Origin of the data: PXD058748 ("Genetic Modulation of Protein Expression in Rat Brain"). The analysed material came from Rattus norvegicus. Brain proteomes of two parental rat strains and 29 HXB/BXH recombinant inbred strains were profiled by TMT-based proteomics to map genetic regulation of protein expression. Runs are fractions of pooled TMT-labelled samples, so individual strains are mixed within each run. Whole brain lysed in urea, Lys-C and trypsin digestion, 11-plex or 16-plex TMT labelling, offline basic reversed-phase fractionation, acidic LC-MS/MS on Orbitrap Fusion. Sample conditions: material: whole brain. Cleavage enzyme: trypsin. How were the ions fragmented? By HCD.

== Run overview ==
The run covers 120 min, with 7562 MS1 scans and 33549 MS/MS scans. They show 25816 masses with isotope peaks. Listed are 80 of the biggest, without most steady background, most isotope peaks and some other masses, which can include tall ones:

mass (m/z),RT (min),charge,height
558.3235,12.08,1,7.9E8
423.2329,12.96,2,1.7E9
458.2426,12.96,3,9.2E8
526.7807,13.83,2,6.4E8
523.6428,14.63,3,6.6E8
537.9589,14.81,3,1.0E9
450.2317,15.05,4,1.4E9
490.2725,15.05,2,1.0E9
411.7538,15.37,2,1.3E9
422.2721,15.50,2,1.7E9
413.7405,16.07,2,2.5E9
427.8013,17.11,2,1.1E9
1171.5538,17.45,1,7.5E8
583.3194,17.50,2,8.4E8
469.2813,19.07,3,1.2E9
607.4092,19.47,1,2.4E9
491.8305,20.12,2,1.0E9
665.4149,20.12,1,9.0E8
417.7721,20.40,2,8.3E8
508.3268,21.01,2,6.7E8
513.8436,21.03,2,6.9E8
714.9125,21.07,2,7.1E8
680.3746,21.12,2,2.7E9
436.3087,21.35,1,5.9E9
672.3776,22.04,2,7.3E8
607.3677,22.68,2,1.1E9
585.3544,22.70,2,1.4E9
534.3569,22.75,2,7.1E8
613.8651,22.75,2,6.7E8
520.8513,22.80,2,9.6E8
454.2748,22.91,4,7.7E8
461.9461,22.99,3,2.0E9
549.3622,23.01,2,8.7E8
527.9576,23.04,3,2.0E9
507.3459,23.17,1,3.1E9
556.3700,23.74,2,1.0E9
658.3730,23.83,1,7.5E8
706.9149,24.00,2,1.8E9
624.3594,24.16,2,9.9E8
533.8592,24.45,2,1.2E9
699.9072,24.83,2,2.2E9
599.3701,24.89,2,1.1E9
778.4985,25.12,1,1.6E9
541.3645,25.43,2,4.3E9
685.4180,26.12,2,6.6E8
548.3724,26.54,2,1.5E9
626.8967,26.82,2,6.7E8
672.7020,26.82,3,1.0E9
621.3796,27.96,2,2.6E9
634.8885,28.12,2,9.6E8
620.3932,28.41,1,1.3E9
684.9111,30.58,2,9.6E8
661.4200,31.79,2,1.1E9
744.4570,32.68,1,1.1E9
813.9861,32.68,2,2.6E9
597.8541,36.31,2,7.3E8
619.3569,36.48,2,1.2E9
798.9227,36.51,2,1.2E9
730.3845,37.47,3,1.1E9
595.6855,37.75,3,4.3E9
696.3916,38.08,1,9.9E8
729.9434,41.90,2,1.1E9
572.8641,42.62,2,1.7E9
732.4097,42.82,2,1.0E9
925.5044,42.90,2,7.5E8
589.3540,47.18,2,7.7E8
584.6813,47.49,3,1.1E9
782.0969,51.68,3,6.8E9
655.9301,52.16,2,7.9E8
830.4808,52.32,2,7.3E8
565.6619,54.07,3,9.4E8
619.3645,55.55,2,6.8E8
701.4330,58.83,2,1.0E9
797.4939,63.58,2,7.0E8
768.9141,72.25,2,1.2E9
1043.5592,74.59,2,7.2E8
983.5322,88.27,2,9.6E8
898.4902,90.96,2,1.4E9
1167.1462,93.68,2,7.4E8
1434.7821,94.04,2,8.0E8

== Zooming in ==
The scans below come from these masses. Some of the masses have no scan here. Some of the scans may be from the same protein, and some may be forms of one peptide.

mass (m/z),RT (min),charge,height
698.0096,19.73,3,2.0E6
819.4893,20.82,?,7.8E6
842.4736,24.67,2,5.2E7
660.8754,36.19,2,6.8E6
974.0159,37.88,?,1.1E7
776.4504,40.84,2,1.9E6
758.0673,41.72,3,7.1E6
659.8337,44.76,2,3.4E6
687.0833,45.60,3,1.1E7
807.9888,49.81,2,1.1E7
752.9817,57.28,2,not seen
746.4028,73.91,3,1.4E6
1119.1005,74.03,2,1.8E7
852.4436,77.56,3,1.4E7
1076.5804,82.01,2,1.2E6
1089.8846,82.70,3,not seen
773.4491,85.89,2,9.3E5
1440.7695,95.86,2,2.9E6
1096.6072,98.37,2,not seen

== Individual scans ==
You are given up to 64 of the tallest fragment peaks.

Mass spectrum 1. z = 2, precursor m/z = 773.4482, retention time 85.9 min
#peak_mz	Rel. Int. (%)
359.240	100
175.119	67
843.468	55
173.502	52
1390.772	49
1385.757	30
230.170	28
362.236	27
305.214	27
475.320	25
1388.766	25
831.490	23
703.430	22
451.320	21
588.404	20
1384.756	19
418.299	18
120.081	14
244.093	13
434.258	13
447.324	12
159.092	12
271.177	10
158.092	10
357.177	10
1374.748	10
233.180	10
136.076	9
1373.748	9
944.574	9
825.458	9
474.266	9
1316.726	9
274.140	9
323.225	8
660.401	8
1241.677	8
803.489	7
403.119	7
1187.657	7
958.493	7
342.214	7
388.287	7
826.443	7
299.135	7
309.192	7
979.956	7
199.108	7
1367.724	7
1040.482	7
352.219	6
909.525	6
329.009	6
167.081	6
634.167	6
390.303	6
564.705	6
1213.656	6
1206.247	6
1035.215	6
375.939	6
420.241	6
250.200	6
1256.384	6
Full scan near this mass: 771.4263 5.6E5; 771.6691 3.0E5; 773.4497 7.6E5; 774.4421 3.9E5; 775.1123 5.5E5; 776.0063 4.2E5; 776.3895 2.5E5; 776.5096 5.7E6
Peak assignments: 175.119 is y1; 359.240 is y3; 474.266 is y4; 843.468 is y7; 958.493 is y8; 362.236 is b1; 475.320 is b2; 588.404 is b3; 703.430 is b4; 831.490 is b5; 944.574 is b6; 1187.657 is b8; 158.092 is y1-NH3; 271.177 is y2-NH3; 342.214 is y3-NH3; 825.458 is y7-H2O; 826.443 is y7-NH3; 1241.677 is b9-NH3; 447.324 is a2; 803.489 is a5; 244.093 is internal DQ; 357.177 is internal IDQ; 305.214 is intact tag
Assignment: (tmtpro)-GIIDQIQDALR (secure, 99%)
Source protein: Transmembrane protein 94 (Tmem94, A0A8I6AA40)

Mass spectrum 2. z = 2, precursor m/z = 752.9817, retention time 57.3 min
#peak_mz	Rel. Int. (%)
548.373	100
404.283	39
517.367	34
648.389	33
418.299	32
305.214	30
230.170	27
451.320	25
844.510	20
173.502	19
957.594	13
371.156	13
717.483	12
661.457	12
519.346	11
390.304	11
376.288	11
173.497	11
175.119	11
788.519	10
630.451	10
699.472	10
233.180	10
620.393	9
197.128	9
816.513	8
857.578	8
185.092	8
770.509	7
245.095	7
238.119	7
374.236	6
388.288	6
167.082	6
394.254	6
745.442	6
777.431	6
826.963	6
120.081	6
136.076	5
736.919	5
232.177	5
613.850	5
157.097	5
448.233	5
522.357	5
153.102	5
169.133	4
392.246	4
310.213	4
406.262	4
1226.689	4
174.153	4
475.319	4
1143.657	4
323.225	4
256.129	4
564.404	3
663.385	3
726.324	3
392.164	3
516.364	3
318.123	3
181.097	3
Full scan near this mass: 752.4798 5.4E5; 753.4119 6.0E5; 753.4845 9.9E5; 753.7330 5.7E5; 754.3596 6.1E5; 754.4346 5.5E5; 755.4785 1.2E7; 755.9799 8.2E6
Peak assignments: 451.320 is y1; 548.373 is y2; 661.457 is y3; 857.578 is y5; 418.299 is b1; 519.346 is b2; 648.389 is b3; 745.442 is b4; 844.510 is b5; 957.594 is b6; 390.304 is a1; 620.393 is a3; 816.513 is a5; 310.213 is internal PVI; 305.214 is intact tag
Assignment: (tmtpro)-LTEPVIPK(tmtpro) (secure, 99%)
Source protein: Lysosomal acid phosphatase (Acp2, P20611)

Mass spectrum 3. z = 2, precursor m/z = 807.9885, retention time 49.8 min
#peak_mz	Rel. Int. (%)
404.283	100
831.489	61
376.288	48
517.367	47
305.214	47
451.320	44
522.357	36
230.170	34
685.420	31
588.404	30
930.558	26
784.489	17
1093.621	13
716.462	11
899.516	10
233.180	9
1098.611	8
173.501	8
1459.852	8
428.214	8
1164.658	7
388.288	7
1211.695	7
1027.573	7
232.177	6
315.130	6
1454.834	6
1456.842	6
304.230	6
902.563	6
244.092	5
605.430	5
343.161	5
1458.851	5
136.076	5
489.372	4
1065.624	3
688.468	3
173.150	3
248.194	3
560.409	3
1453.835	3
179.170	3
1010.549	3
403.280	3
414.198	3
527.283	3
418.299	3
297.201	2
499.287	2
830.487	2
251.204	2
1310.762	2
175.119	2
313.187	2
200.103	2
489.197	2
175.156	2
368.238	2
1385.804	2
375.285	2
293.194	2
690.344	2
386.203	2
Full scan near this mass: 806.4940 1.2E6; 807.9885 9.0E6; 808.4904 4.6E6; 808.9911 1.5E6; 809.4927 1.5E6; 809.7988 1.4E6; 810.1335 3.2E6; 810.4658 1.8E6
Peak assignments: 451.320 is y1; 522.357 is y2; 685.420 is y3; 784.489 is y4; 899.516 is y5; 1027.573 is y6; 1098.611 is y7; 1211.695 is y8; 404.283 is b1; 517.367 is b2; 588.404 is b3; 716.462 is b4; 831.489 is b5; 930.558 is b6; 1093.621 is b7; 1164.658 is b8; 1010.549 is y6-NH3; 376.288 is a1; 489.372 is a2; 560.409 is a3; 688.468 is a4; 902.563 is a6; 1065.624 is a7; 200.103 is internal AQ; 244.092 is internal QD; 313.187 is internal LAQ; 315.130 is internal AQD; 343.161 is internal QDV; 414.198 is internal AQDV; 428.214 is internal LAQD; 136.076 is Y immonium; 305.214 is intact tag
Assignment: (tmtpro)-VLAQDVYAK(tmtpro) (secure, 99%)
Source protein: Gephyrin (Gphn, Q03555)

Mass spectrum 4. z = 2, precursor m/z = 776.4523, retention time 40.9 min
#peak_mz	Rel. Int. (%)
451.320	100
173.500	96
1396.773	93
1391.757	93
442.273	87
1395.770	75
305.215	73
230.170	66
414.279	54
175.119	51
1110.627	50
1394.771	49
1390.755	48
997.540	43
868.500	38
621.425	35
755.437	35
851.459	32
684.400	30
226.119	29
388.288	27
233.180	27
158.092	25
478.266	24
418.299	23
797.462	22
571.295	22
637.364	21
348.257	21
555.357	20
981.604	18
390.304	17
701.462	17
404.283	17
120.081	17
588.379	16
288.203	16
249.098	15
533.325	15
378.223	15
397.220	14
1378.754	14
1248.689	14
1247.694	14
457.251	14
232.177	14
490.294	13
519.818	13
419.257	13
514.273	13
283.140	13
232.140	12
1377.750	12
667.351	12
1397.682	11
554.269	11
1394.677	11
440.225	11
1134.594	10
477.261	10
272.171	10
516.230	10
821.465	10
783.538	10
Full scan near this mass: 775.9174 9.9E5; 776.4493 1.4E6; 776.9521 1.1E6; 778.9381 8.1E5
Peak assignments: 175.119 is y1; 232.140 is y2; 457.251 is y4; 514.273 is y5; 571.295 is y6; 797.462 is y8; 868.500 is y9; 997.540 is y10; 1110.627 is y11; 442.273 is b1; 555.357 is b2; 684.400 is b3; 755.437 is b4; 981.604 is b6; 519.818 is b7²⁺; 158.092 is y1-NH3; 440.225 is y4-NH3; 554.269 is y6-NH3; 667.351 is y7-NH3; 414.279 is a1; 283.140 is internal GPQ; 305.215 is intact tag
Assignment: (tmtpro)-HIEALLGGPQGR (secure, 99%)
Source protein: Cysteine--tRNA ligase, cytoplasmic (Cars1, A6HYC6)

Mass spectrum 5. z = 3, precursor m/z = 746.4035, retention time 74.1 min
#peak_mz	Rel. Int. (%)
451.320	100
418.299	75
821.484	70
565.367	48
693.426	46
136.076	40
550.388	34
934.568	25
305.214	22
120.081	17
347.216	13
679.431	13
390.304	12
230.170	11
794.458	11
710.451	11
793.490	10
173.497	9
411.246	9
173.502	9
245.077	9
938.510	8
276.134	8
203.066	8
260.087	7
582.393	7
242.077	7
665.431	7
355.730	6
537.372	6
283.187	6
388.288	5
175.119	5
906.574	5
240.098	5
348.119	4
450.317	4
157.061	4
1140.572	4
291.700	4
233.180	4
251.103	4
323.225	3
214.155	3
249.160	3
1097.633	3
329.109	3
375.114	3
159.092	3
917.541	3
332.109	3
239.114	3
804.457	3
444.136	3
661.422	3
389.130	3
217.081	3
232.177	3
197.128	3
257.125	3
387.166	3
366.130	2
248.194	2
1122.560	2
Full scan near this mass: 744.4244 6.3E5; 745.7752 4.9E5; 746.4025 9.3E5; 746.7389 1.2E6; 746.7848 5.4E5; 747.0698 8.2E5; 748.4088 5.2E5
Peak assignments: 451.320 is y1; 550.388 is y2; 679.431 is y3; 794.458 is y4; 938.510 is y6; 1140.572 is y8; 418.299 is b1; 565.367 is b2; 693.426 is b3; 821.484 is b4; 934.568 is b5; 1097.633 is b6; 661.422 is y3-H2O; 1122.560 is y8-H2O; 804.457 is b4-NH3; 917.541 is b5-NH3; 390.304 is a1; 537.372 is a2; 665.431 is a3; 793.490 is a4; 906.574 is a5; 203.066 is internal SD; 217.081 is internal DE-CO; 242.077 is internal SDG-H2O; 245.077 is internal DE; 251.103 is internal YS; 257.125 is internal QQ; 260.087 is internal SDG; 276.134 is internal FQ; 332.109 is internal SDE; 348.119 is internal YSD-H2O; 366.130 is internal YSD; 375.114 is internal DGSD; 389.130 is internal GSDE; 120.081 is F immonium; 136.076 is Y immonium; 305.214 is intact tag
Assignment: (tmtpro)-LFQQIYSDGSDEVK(tmtpro) (secure, 99%)
Source protein: Protein SGT1 homolog (Sugt1, B0BN85)

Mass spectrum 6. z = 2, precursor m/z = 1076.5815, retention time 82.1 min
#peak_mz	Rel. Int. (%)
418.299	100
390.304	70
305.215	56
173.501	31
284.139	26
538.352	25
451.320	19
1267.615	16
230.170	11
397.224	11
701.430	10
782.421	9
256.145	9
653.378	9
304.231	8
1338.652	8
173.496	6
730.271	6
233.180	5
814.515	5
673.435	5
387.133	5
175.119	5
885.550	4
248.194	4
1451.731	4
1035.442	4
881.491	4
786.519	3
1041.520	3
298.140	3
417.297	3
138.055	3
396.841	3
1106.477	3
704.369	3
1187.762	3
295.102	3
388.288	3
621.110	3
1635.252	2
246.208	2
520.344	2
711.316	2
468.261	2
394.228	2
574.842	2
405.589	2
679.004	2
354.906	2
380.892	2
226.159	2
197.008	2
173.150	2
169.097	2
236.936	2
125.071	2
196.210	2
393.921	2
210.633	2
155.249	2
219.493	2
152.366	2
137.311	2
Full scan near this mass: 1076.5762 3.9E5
Peak assignments: 451.320 is y1; 538.352 is y2; 653.378 is y3; 782.421 is y4; 881.491 is y5; 1041.520 is y6; 1267.615 is y8; 1338.652 is y9; 1451.731 is y10; 418.299 is b1; 701.430 is b3; 814.515 is b4; 885.550 is b5; 520.344 is y2-H2O; 390.304 is a1; 673.435 is a3; 786.519 is a4; 169.097 is internal AP; 256.145 is internal PW-CO; 284.139 is internal PW; 298.140 is internal APE; 387.133 is internal PEC(cam); 397.224 is internal PWI; 468.261 is internal PWIA; 730.271 is internal PEC(cam)VED; 305.215 is intact tag
Assignment: (tmtpro)-IPWIAPEC(cam)VEDSK(tmtpro) (secure, 99%)
Source protein: Tyrosine-protein kinase (Jak1, A6JRN2)

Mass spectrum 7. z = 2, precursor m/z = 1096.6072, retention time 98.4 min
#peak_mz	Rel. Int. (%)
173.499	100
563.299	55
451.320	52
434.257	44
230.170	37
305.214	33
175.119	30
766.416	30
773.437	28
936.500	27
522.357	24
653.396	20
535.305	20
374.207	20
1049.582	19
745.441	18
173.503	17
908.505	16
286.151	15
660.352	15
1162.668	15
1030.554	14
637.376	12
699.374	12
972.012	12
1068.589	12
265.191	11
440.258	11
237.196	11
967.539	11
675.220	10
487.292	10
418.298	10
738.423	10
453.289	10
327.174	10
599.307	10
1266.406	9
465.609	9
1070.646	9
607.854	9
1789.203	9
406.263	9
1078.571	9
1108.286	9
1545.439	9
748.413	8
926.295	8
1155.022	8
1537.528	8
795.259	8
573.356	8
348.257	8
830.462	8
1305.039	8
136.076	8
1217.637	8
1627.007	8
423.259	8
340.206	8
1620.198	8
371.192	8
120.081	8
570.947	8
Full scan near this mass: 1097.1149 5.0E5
Peak assignments: 451.320 is y1; 522.357 is y2; 653.396 is y3; 1030.554 is y6; 434.257 is b1; 563.299 is b2; 660.352 is b3; 773.437 is b4; 936.500 is b5; 1049.582 is b6; 1162.668 is b7; 406.263 is a1; 535.305 is a2; 745.441 is a4; 908.505 is a5; 374.207 is internal PIY; 487.292 is internal PIYI; 120.081 is F immonium; 136.076 is Y immonium; 305.214 is intact tag
Assignment: (tmtpro)-EEPIYIITEFMAK(tmtpro) (secure, 99%)
Source protein: Tyrosine-protein kinase Lyn (Lyn, Q07014)

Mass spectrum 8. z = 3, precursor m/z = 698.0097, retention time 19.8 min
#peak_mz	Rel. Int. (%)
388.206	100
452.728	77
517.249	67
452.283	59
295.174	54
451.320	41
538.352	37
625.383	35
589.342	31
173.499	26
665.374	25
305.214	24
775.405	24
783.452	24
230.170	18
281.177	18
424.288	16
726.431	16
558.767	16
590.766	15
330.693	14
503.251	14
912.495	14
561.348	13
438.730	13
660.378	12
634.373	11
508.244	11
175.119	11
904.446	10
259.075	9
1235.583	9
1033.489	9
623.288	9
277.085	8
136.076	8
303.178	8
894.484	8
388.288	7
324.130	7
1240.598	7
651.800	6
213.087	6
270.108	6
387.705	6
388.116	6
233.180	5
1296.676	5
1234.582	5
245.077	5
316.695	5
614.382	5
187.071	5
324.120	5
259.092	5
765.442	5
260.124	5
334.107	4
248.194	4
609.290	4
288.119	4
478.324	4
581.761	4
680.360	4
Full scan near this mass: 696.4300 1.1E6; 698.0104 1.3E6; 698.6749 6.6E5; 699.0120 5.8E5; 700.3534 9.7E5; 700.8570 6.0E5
Peak assignments: 451.320 is y1; 538.352 is y2; 625.383 is y3; 726.431 is y4; 783.452 is y5; 912.495 is y6; 452.283 is b1; 589.342 is b2; 295.174 is b2²⁺; 660.378 is b3; 330.693 is b3²⁺; 775.405 is b4; 388.206 is b4²⁺; 904.446 is b5; 452.728 is b5²⁺; 1033.489 is b6; 517.249 is b6²⁺; 590.766 is b7²⁺; 765.442 is y5-H2O; 894.484 is y6-H2O; 508.244 is b6-H2O²⁺; 581.761 is b7-H2O²⁺; 424.288 is a1; 561.348 is a2; 187.071 is internal AD; 245.077 is internal DE; 259.075 is internal EM(ox)-H2O; 259.092 is internal EE; 270.108 is internal EGT-H2O; 277.085 is internal EM(ox); 288.119 is internal EGT; 324.130 is internal HAD; 334.107 is internal M(ox)EG; 305.214 is intact tag
Assignment: (tmtpro)-FHADEEM(ox)EGTSSK(tmtpro) (secure, 99%)
Source protein: Phosphatidylinositol 3,4,5-trisphosphate-dependent Rac exchanger 1 protein (Prex1, A0A8I6GLR6)

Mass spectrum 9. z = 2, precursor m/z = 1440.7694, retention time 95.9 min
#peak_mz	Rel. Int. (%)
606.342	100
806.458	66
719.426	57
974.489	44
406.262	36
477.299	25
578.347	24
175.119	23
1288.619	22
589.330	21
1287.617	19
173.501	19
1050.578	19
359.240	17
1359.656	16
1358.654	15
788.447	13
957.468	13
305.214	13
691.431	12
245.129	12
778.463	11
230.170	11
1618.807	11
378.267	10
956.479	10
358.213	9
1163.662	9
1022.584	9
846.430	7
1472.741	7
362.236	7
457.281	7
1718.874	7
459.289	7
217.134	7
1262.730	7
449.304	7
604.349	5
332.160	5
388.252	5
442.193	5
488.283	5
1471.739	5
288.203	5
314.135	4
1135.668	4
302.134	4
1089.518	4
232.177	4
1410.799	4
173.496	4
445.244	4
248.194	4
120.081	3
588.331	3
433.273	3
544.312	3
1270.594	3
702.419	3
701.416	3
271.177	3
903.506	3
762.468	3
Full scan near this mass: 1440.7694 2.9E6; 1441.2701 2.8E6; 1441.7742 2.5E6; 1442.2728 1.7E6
Peak assignments: 175.119 is y1; 288.203 is y2; 359.240 is y3; 488.283 is y4; 589.330 is y5; 846.430 is y8; 974.489 is y9; 1089.518 is y10; 1287.617 is y12; 1358.654 is y13; 1471.739 is y14; 1618.807 is y15; 406.262 is b1; 477.299 is b2; 606.342 is b3; 719.426 is b4; 806.458 is b5; 903.506 is b6; 1050.578 is b7; 1163.662 is b8; 1262.730 is b9; 271.177 is y2-NH3; 956.479 is y9-H2O; 957.468 is y9-NH3; 1270.594 is y12-NH3; 459.289 is b2-H2O; 588.331 is b3-H2O; 701.416 is b4-H2O; 788.447 is b5-H2O; 378.267 is a1; 449.304 is a2; 578.347 is a3; 691.431 is a4; 778.463 is a5; 1022.584 is a7; 1135.668 is a8; 217.134 is internal PF-CO; 245.129 is internal PF; 302.134 is internal AET; 314.135 is internal PTD; 332.160 is internal SPF; 358.213 is internal PFI; 442.193 is internal PTDQ; 445.244 is internal LSPF; 457.281 is internal PFIV; 604.349 is internal PFIVF; 120.081 is F immonium; 305.214 is intact tag; 1288.619 is y12 13C; 1359.656 is y13 13C; 1472.741 is y14 13C
Assignment: (tmtpro)-TAELSPFIVFIAPTDQGAETEALR (secure, 99%)
Source protein: 55 kDa erythrocyte membrane protein (Mpp1, Q6F6B2)

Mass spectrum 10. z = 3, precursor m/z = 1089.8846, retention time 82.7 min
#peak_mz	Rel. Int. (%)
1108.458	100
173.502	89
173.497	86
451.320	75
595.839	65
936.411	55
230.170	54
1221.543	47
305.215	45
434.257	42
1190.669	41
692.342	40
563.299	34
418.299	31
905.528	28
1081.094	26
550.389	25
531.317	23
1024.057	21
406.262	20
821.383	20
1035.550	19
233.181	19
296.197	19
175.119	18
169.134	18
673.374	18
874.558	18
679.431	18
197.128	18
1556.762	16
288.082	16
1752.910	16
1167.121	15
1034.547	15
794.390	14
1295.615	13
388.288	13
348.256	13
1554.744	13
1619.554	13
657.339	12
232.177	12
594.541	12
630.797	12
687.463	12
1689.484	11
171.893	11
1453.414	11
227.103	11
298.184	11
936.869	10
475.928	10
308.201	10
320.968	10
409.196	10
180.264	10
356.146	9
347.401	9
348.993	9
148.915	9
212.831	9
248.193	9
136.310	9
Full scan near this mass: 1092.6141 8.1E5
Peak assignments: 451.320 is y1; 550.389 is y2; 679.431 is y3; 905.528 is y5; 531.317 is y6²⁺; 1190.669 is y7; 595.839 is y7²⁺; 1024.057 is y15²⁺; 434.257 is b1; 563.299 is b2; 692.342 is b3; 821.383 is b4; 936.411 is b5; 1108.458 is b7; 1221.543 is b8; 406.262 is a1; 169.134 is internal PV-CO; 197.128 is internal PV; 227.103 is internal PE; 288.082 is internal DGD; 296.197 is internal PVV; 356.146 is internal PEE; 305.215 is intact tag
Assignment: (tmtpro)-EEEEDGDLPVVAEFVDERPEEVK(tmtpro) (secure, 99%)
Source protein: BUD13 homolog (Bud13, Q4QQU1)

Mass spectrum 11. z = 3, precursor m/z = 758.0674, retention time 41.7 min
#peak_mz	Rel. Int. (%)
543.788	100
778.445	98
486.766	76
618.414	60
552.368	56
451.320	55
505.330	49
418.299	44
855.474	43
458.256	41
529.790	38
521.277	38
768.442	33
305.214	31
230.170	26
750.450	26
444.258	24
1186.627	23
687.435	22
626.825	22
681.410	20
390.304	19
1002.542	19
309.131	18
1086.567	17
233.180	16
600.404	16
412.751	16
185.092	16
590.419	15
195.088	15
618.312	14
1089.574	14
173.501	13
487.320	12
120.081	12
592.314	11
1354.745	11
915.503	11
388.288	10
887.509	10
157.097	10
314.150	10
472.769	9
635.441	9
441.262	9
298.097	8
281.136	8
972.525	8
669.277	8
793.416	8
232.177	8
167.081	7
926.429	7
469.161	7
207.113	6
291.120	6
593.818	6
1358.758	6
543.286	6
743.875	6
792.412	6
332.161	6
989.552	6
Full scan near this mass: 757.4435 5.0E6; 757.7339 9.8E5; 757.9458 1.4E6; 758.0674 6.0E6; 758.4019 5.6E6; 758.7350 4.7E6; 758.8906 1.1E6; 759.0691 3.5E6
Peak assignments: 451.320 is y1; 552.368 is y2; 681.410 is y3; 768.442 is y4; 855.474 is y5; 1002.542 is y6; 1089.574 is y7; 1186.627 is y8; 593.818 is y8²⁺; 418.299 is b1; 505.330 is b2; 618.414 is b3; 778.445 is b4; 915.503 is b5; 458.256 is b5²⁺; 972.525 is b6; 486.766 is b6²⁺; 1086.567 is b7; 543.788 is b7²⁺; 592.314 is b8²⁺; 487.320 is b2-H2O; 600.404 is b3-H2O; 626.825 is b9-H2O²⁺; 743.875 is b11-H2O²⁺; 390.304 is a1; 590.419 is a3; 750.450 is a4; 887.509 is a5; 157.097 is internal PS-CO; 167.081 is internal PS-H2O; 185.092 is internal PS; 195.088 is internal HG; 298.097 is internal C(cam)H; 309.131 is internal HGN; 314.150 is internal PSF-H2O; 332.161 is internal PSF; 469.161 is internal C(cam)HGN; 120.081 is F immonium; 305.214 is intact tag
Assignment: (tmtpro)-ISLC(cam)HGNPSFSSETK(tmtpro) (secure, 99%)
Source protein: Murinoglobulin-1 (Mug1, Q03626)

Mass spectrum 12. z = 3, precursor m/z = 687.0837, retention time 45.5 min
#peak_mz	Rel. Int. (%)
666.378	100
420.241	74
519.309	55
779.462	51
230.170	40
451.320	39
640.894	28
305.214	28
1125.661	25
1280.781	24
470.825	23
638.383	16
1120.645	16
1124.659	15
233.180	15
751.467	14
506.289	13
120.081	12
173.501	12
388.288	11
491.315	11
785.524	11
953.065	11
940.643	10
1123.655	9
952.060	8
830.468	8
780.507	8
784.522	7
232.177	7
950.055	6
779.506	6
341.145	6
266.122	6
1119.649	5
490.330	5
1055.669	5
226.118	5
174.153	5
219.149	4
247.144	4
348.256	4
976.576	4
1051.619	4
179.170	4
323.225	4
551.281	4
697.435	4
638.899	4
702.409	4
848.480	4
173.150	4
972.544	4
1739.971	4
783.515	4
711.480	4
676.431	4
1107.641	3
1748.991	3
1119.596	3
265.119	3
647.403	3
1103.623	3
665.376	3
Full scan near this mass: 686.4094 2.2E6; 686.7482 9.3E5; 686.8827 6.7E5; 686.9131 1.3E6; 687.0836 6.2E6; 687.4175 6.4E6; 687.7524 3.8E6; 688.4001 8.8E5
Peak assignments: 451.320 is y1; 940.643 is y3; 470.825 is y3²⁺; 1055.669 is y4; 1280.781 is y6; 640.894 is y6²⁺; 697.435 is y7²⁺; 420.241 is b1; 519.309 is b2; 666.378 is b3; 779.462 is b4; 1119.596 is b7; 491.315 is a2; 638.383 is a3; 751.467 is a4; 219.149 is internal VF-CO; 226.118 is internal PQ; 247.144 is internal VF; 341.145 is internal PQD; 490.330 is internal GK(tmtpro); 830.468 is internal PQDGK(tmtpro); 120.081 is F immonium; 305.214 is intact tag
Assignment: (tmtpro)-DVFIPQDGK(tmtpro)K(tmtpro) (secure, 99%)
Source protein: Cysteine--tRNA ligase, cytoplasmic (Cars1, A6HYC6)

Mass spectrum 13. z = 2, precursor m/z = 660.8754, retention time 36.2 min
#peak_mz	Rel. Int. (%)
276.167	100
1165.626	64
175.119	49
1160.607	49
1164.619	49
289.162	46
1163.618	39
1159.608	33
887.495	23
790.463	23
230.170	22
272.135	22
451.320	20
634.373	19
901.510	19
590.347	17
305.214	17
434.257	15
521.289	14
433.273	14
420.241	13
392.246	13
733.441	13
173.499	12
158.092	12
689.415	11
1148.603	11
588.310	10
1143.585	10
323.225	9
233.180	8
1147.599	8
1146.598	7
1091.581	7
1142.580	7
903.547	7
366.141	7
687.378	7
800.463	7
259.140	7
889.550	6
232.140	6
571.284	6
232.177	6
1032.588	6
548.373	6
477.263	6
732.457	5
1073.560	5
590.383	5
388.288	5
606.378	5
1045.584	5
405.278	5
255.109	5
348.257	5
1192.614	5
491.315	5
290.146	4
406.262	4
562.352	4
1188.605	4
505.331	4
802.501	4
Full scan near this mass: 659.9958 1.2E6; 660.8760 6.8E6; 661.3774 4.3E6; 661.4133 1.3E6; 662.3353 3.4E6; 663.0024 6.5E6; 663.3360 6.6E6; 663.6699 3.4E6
Peak assignments: 175.119 is y1; 289.162 is y2; 588.310 is y5; 687.378 is y6; 800.463 is y7; 887.495 is y8; 434.257 is b1; 521.289 is b2; 634.373 is b3; 733.441 is b4; 790.463 is b5; 903.547 is b6; 1032.588 is b7; 158.092 is y1-NH3; 272.135 is y2-NH3; 571.284 is y5-NH3; 406.262 is a1; 606.378 is a3; 305.214 is intact tag
Assignment: (tmtpro)-ESLVGLENR (secure, 99%)
Source protein: Protocadherin Fat 2 (Fat2, O88277)

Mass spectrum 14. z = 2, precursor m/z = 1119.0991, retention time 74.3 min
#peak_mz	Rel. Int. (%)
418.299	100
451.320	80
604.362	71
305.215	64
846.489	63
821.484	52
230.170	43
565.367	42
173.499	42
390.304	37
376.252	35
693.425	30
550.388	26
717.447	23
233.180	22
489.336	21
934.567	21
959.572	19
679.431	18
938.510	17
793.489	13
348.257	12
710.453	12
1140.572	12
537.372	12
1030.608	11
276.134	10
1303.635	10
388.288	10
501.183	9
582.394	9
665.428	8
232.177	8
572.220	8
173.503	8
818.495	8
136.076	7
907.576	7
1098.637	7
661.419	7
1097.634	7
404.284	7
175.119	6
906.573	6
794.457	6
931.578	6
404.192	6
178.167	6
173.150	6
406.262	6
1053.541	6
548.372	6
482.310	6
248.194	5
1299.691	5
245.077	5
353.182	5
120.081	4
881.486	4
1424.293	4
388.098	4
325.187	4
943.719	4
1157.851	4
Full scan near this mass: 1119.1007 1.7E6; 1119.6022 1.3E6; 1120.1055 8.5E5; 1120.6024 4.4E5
Same neutral mass as scan 5, at another charge and at about the same time. Recurring here: that scan's b5, b6, y1, y2, y3, y4, y6 and y8.
Peak assignments: 451.320 is y1; 550.388 is y2; 679.431 is y3; 794.457 is y4; 881.486 is y5; 938.510 is y6; 1053.541 is y7; 1140.572 is y8; 1303.635 is y9; 418.299 is b1; 565.367 is b2; 693.425 is b3; 821.484 is b4; 934.567 is b5; 1097.634 is b6; 1299.691 is b8; 661.419 is y3-H2O; 390.304 is a1; 537.372 is a2; 665.428 is a3; 793.489 is a4; 906.573 is a5; 245.077 is internal DE; 276.134 is internal FQ; 404.192 is internal FQQ; 120.081 is F immonium; 136.076 is Y immonium; 305.215 is intact tag; 907.576 is a5 13C; 1098.637 is b6 13C
Assignment: (tmtpro)-LFQQIYSDGSDEVK(tmtpro) (secure, 99%)
Source protein: Protein SGT1 homolog (Sugt1, B0BN85)

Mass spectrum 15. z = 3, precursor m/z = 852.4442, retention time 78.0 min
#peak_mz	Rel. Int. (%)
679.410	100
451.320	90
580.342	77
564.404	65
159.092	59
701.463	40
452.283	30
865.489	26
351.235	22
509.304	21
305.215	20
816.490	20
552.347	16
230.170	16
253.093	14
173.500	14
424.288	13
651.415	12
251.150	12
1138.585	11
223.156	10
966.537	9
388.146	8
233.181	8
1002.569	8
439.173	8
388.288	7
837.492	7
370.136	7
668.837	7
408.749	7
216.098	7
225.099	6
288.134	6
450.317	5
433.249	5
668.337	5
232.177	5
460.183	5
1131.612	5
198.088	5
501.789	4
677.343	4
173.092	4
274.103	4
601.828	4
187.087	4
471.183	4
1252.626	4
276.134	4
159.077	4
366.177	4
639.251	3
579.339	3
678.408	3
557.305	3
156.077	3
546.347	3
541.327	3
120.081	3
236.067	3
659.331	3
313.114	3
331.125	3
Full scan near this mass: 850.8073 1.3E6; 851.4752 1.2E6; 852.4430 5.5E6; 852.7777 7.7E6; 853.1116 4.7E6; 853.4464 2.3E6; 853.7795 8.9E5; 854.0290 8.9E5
Peak assignments: 451.320 is y1; 564.404 is y2; 701.463 is y3; 351.235 is y3²⁺; 816.490 is y4; 408.749 is y4²⁺; 1002.569 is y5; 501.789 is y5²⁺; 1131.612 is y6; 601.828 is y7²⁺; 659.331 is y14³⁺; 452.283 is b1; 509.304 is b2; 580.342 is b3; 679.410 is b4; 865.489 is b5; 966.537 is b6; 1138.585 is b8; 1252.626 is b9; 557.305 is y6-H2O²⁺; 424.288 is a1; 552.347 is a3; 651.415 is a4; 837.492 is a5; 159.077 is internal TG; 173.092 is internal TA; 198.088 is internal NT-H2O; 216.098 is internal NT; 223.156 is internal HL-CO; 225.099 is internal DH-CO; 251.150 is internal HL; 253.093 is internal DH; 274.103 is internal TGD; 288.134 is internal WT; 313.114 is internal DNT-H2O; 331.125 is internal DNT; 366.177 is internal DHL; 388.146 is internal TGDN; 439.173 is internal WDH; 460.183 is internal WTGD; 120.081 is F immonium; 159.092 is W immonium; 305.215 is intact tag
Assignment: (tmtpro)-FGAVWTGDNTAEWDHLK(tmtpro) (secure, 99%)
Source protein: Glucosidase II alpha subunit (Ganab, D3ZAN3)

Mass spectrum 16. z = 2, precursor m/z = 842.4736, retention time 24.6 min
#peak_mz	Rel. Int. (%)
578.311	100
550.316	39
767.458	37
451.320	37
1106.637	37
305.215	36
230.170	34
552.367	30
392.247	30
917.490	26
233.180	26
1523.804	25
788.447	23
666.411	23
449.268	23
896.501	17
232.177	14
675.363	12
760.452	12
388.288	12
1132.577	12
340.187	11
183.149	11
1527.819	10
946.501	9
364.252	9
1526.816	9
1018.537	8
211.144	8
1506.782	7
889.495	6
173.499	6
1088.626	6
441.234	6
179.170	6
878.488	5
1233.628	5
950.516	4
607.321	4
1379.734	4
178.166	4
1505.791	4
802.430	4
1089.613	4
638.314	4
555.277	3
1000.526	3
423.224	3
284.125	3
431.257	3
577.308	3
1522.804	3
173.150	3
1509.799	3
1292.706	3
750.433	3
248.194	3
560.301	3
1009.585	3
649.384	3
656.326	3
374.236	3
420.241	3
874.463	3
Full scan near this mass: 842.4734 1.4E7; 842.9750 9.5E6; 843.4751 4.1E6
Peak assignments: 451.320 is y1; 552.367 is y2; 666.411 is y3; 767.458 is y4; 896.501 is y5; 1009.585 is y6; 1106.637 is y7; 1292.706 is y9; 392.247 is b1; 449.268 is b2; 578.311 is b3; 675.363 is b4; 788.447 is b5; 917.490 is b6; 1018.537 is b7; 1132.577 is b8; 1233.628 is b9; 649.384 is y3-NH3; 750.433 is y4-NH3; 878.488 is y5-H2O; 1088.626 is y7-H2O; 1089.613 is y7-NH3; 431.257 is b2-H2O; 560.301 is b3-H2O; 1000.526 is b7-H2O; 364.252 is a1; 550.316 is a3; 760.452 is a5; 889.495 is a6; 183.149 is internal PL-CO; 211.144 is internal PL; 284.125 is internal GEP; 340.187 is internal EPL; 441.234 is internal PLET; 555.277 is internal PLETN; 656.326 is internal PLETNT; 305.215 is intact tag
Assignment: (tmtpro)-SGEPLETNTK(tmtpro) (secure, 99%)
Source protein: Igh-6 protein (Igh-6, Q569B3)

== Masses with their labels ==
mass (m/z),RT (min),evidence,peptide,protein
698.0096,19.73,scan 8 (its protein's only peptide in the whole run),(tmtpro)-FHADEEM(ox)EGTSSK(tmtpro),Prex1 (rests on one peptide)
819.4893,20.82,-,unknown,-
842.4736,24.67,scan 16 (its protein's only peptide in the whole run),(tmtpro)-SGEPLETNTK(tmtpro),Igh-6 (rests on one peptide)
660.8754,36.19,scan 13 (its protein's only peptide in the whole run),(tmtpro)-ESLVGLENR,Fat2 (rests on one peptide)
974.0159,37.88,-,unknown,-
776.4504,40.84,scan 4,(tmtpro)-HIEALLGGPQGR,Cars1
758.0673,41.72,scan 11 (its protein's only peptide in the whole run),(tmtpro)-ISLC(cam)HGNPSFSSETK(tmtpro),Mug1 (rests on one peptide)
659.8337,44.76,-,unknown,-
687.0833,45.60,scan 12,(tmtpro)-DVFIPQDGK(tmtpro)K(tmtpro),Cars1
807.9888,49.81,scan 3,(tmtpro)-VLAQDVYAK(tmtpro),Gphn
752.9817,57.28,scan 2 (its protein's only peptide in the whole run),(tmtpro)-LTEPVIPK(tmtpro),Acp2 (rests on one peptide)
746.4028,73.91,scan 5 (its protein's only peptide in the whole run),(tmtpro)-LFQQIYSDGSDEVK(tmtpro),Sugt1 (rests on one peptide)
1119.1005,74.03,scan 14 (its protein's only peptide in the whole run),(tmtpro)-LFQQIYSDGSDEVK(tmtpro),Sugt1 (rests on one peptide)
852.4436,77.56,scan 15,(tmtpro)-FGAVWTGDNTAEWDHLK(tmtpro),Ganab
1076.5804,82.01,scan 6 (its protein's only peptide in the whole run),(tmtpro)-IPWIAPEC(cam)VEDSK(tmtpro),Jak1 (rests on one peptide)
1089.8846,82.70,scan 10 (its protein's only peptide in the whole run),(tmtpro)-EEEEDGDLPVVAEFVDERPEEVK(tmtpro),Bud13 (rests on one peptide)
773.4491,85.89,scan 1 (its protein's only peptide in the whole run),(tmtpro)-GIIDQIQDALR,Tmem94 (rests on one peptide)
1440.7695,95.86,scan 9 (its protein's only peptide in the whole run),(tmtpro)-TAELSPFIVFIAPTDQGAETEALR,Mpp1 (rests on one peptide)
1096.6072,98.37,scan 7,(tmtpro)-EEPIYIITEFMAK(tmtpro),Lyn

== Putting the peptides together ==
- Scans 4 and 12: 2 peptides of Cysteine--tRNA ligase, cytoplasmic (Cars1, A6HYC6). These scans cover residues 72-83 and 123-132 of its 831 residues.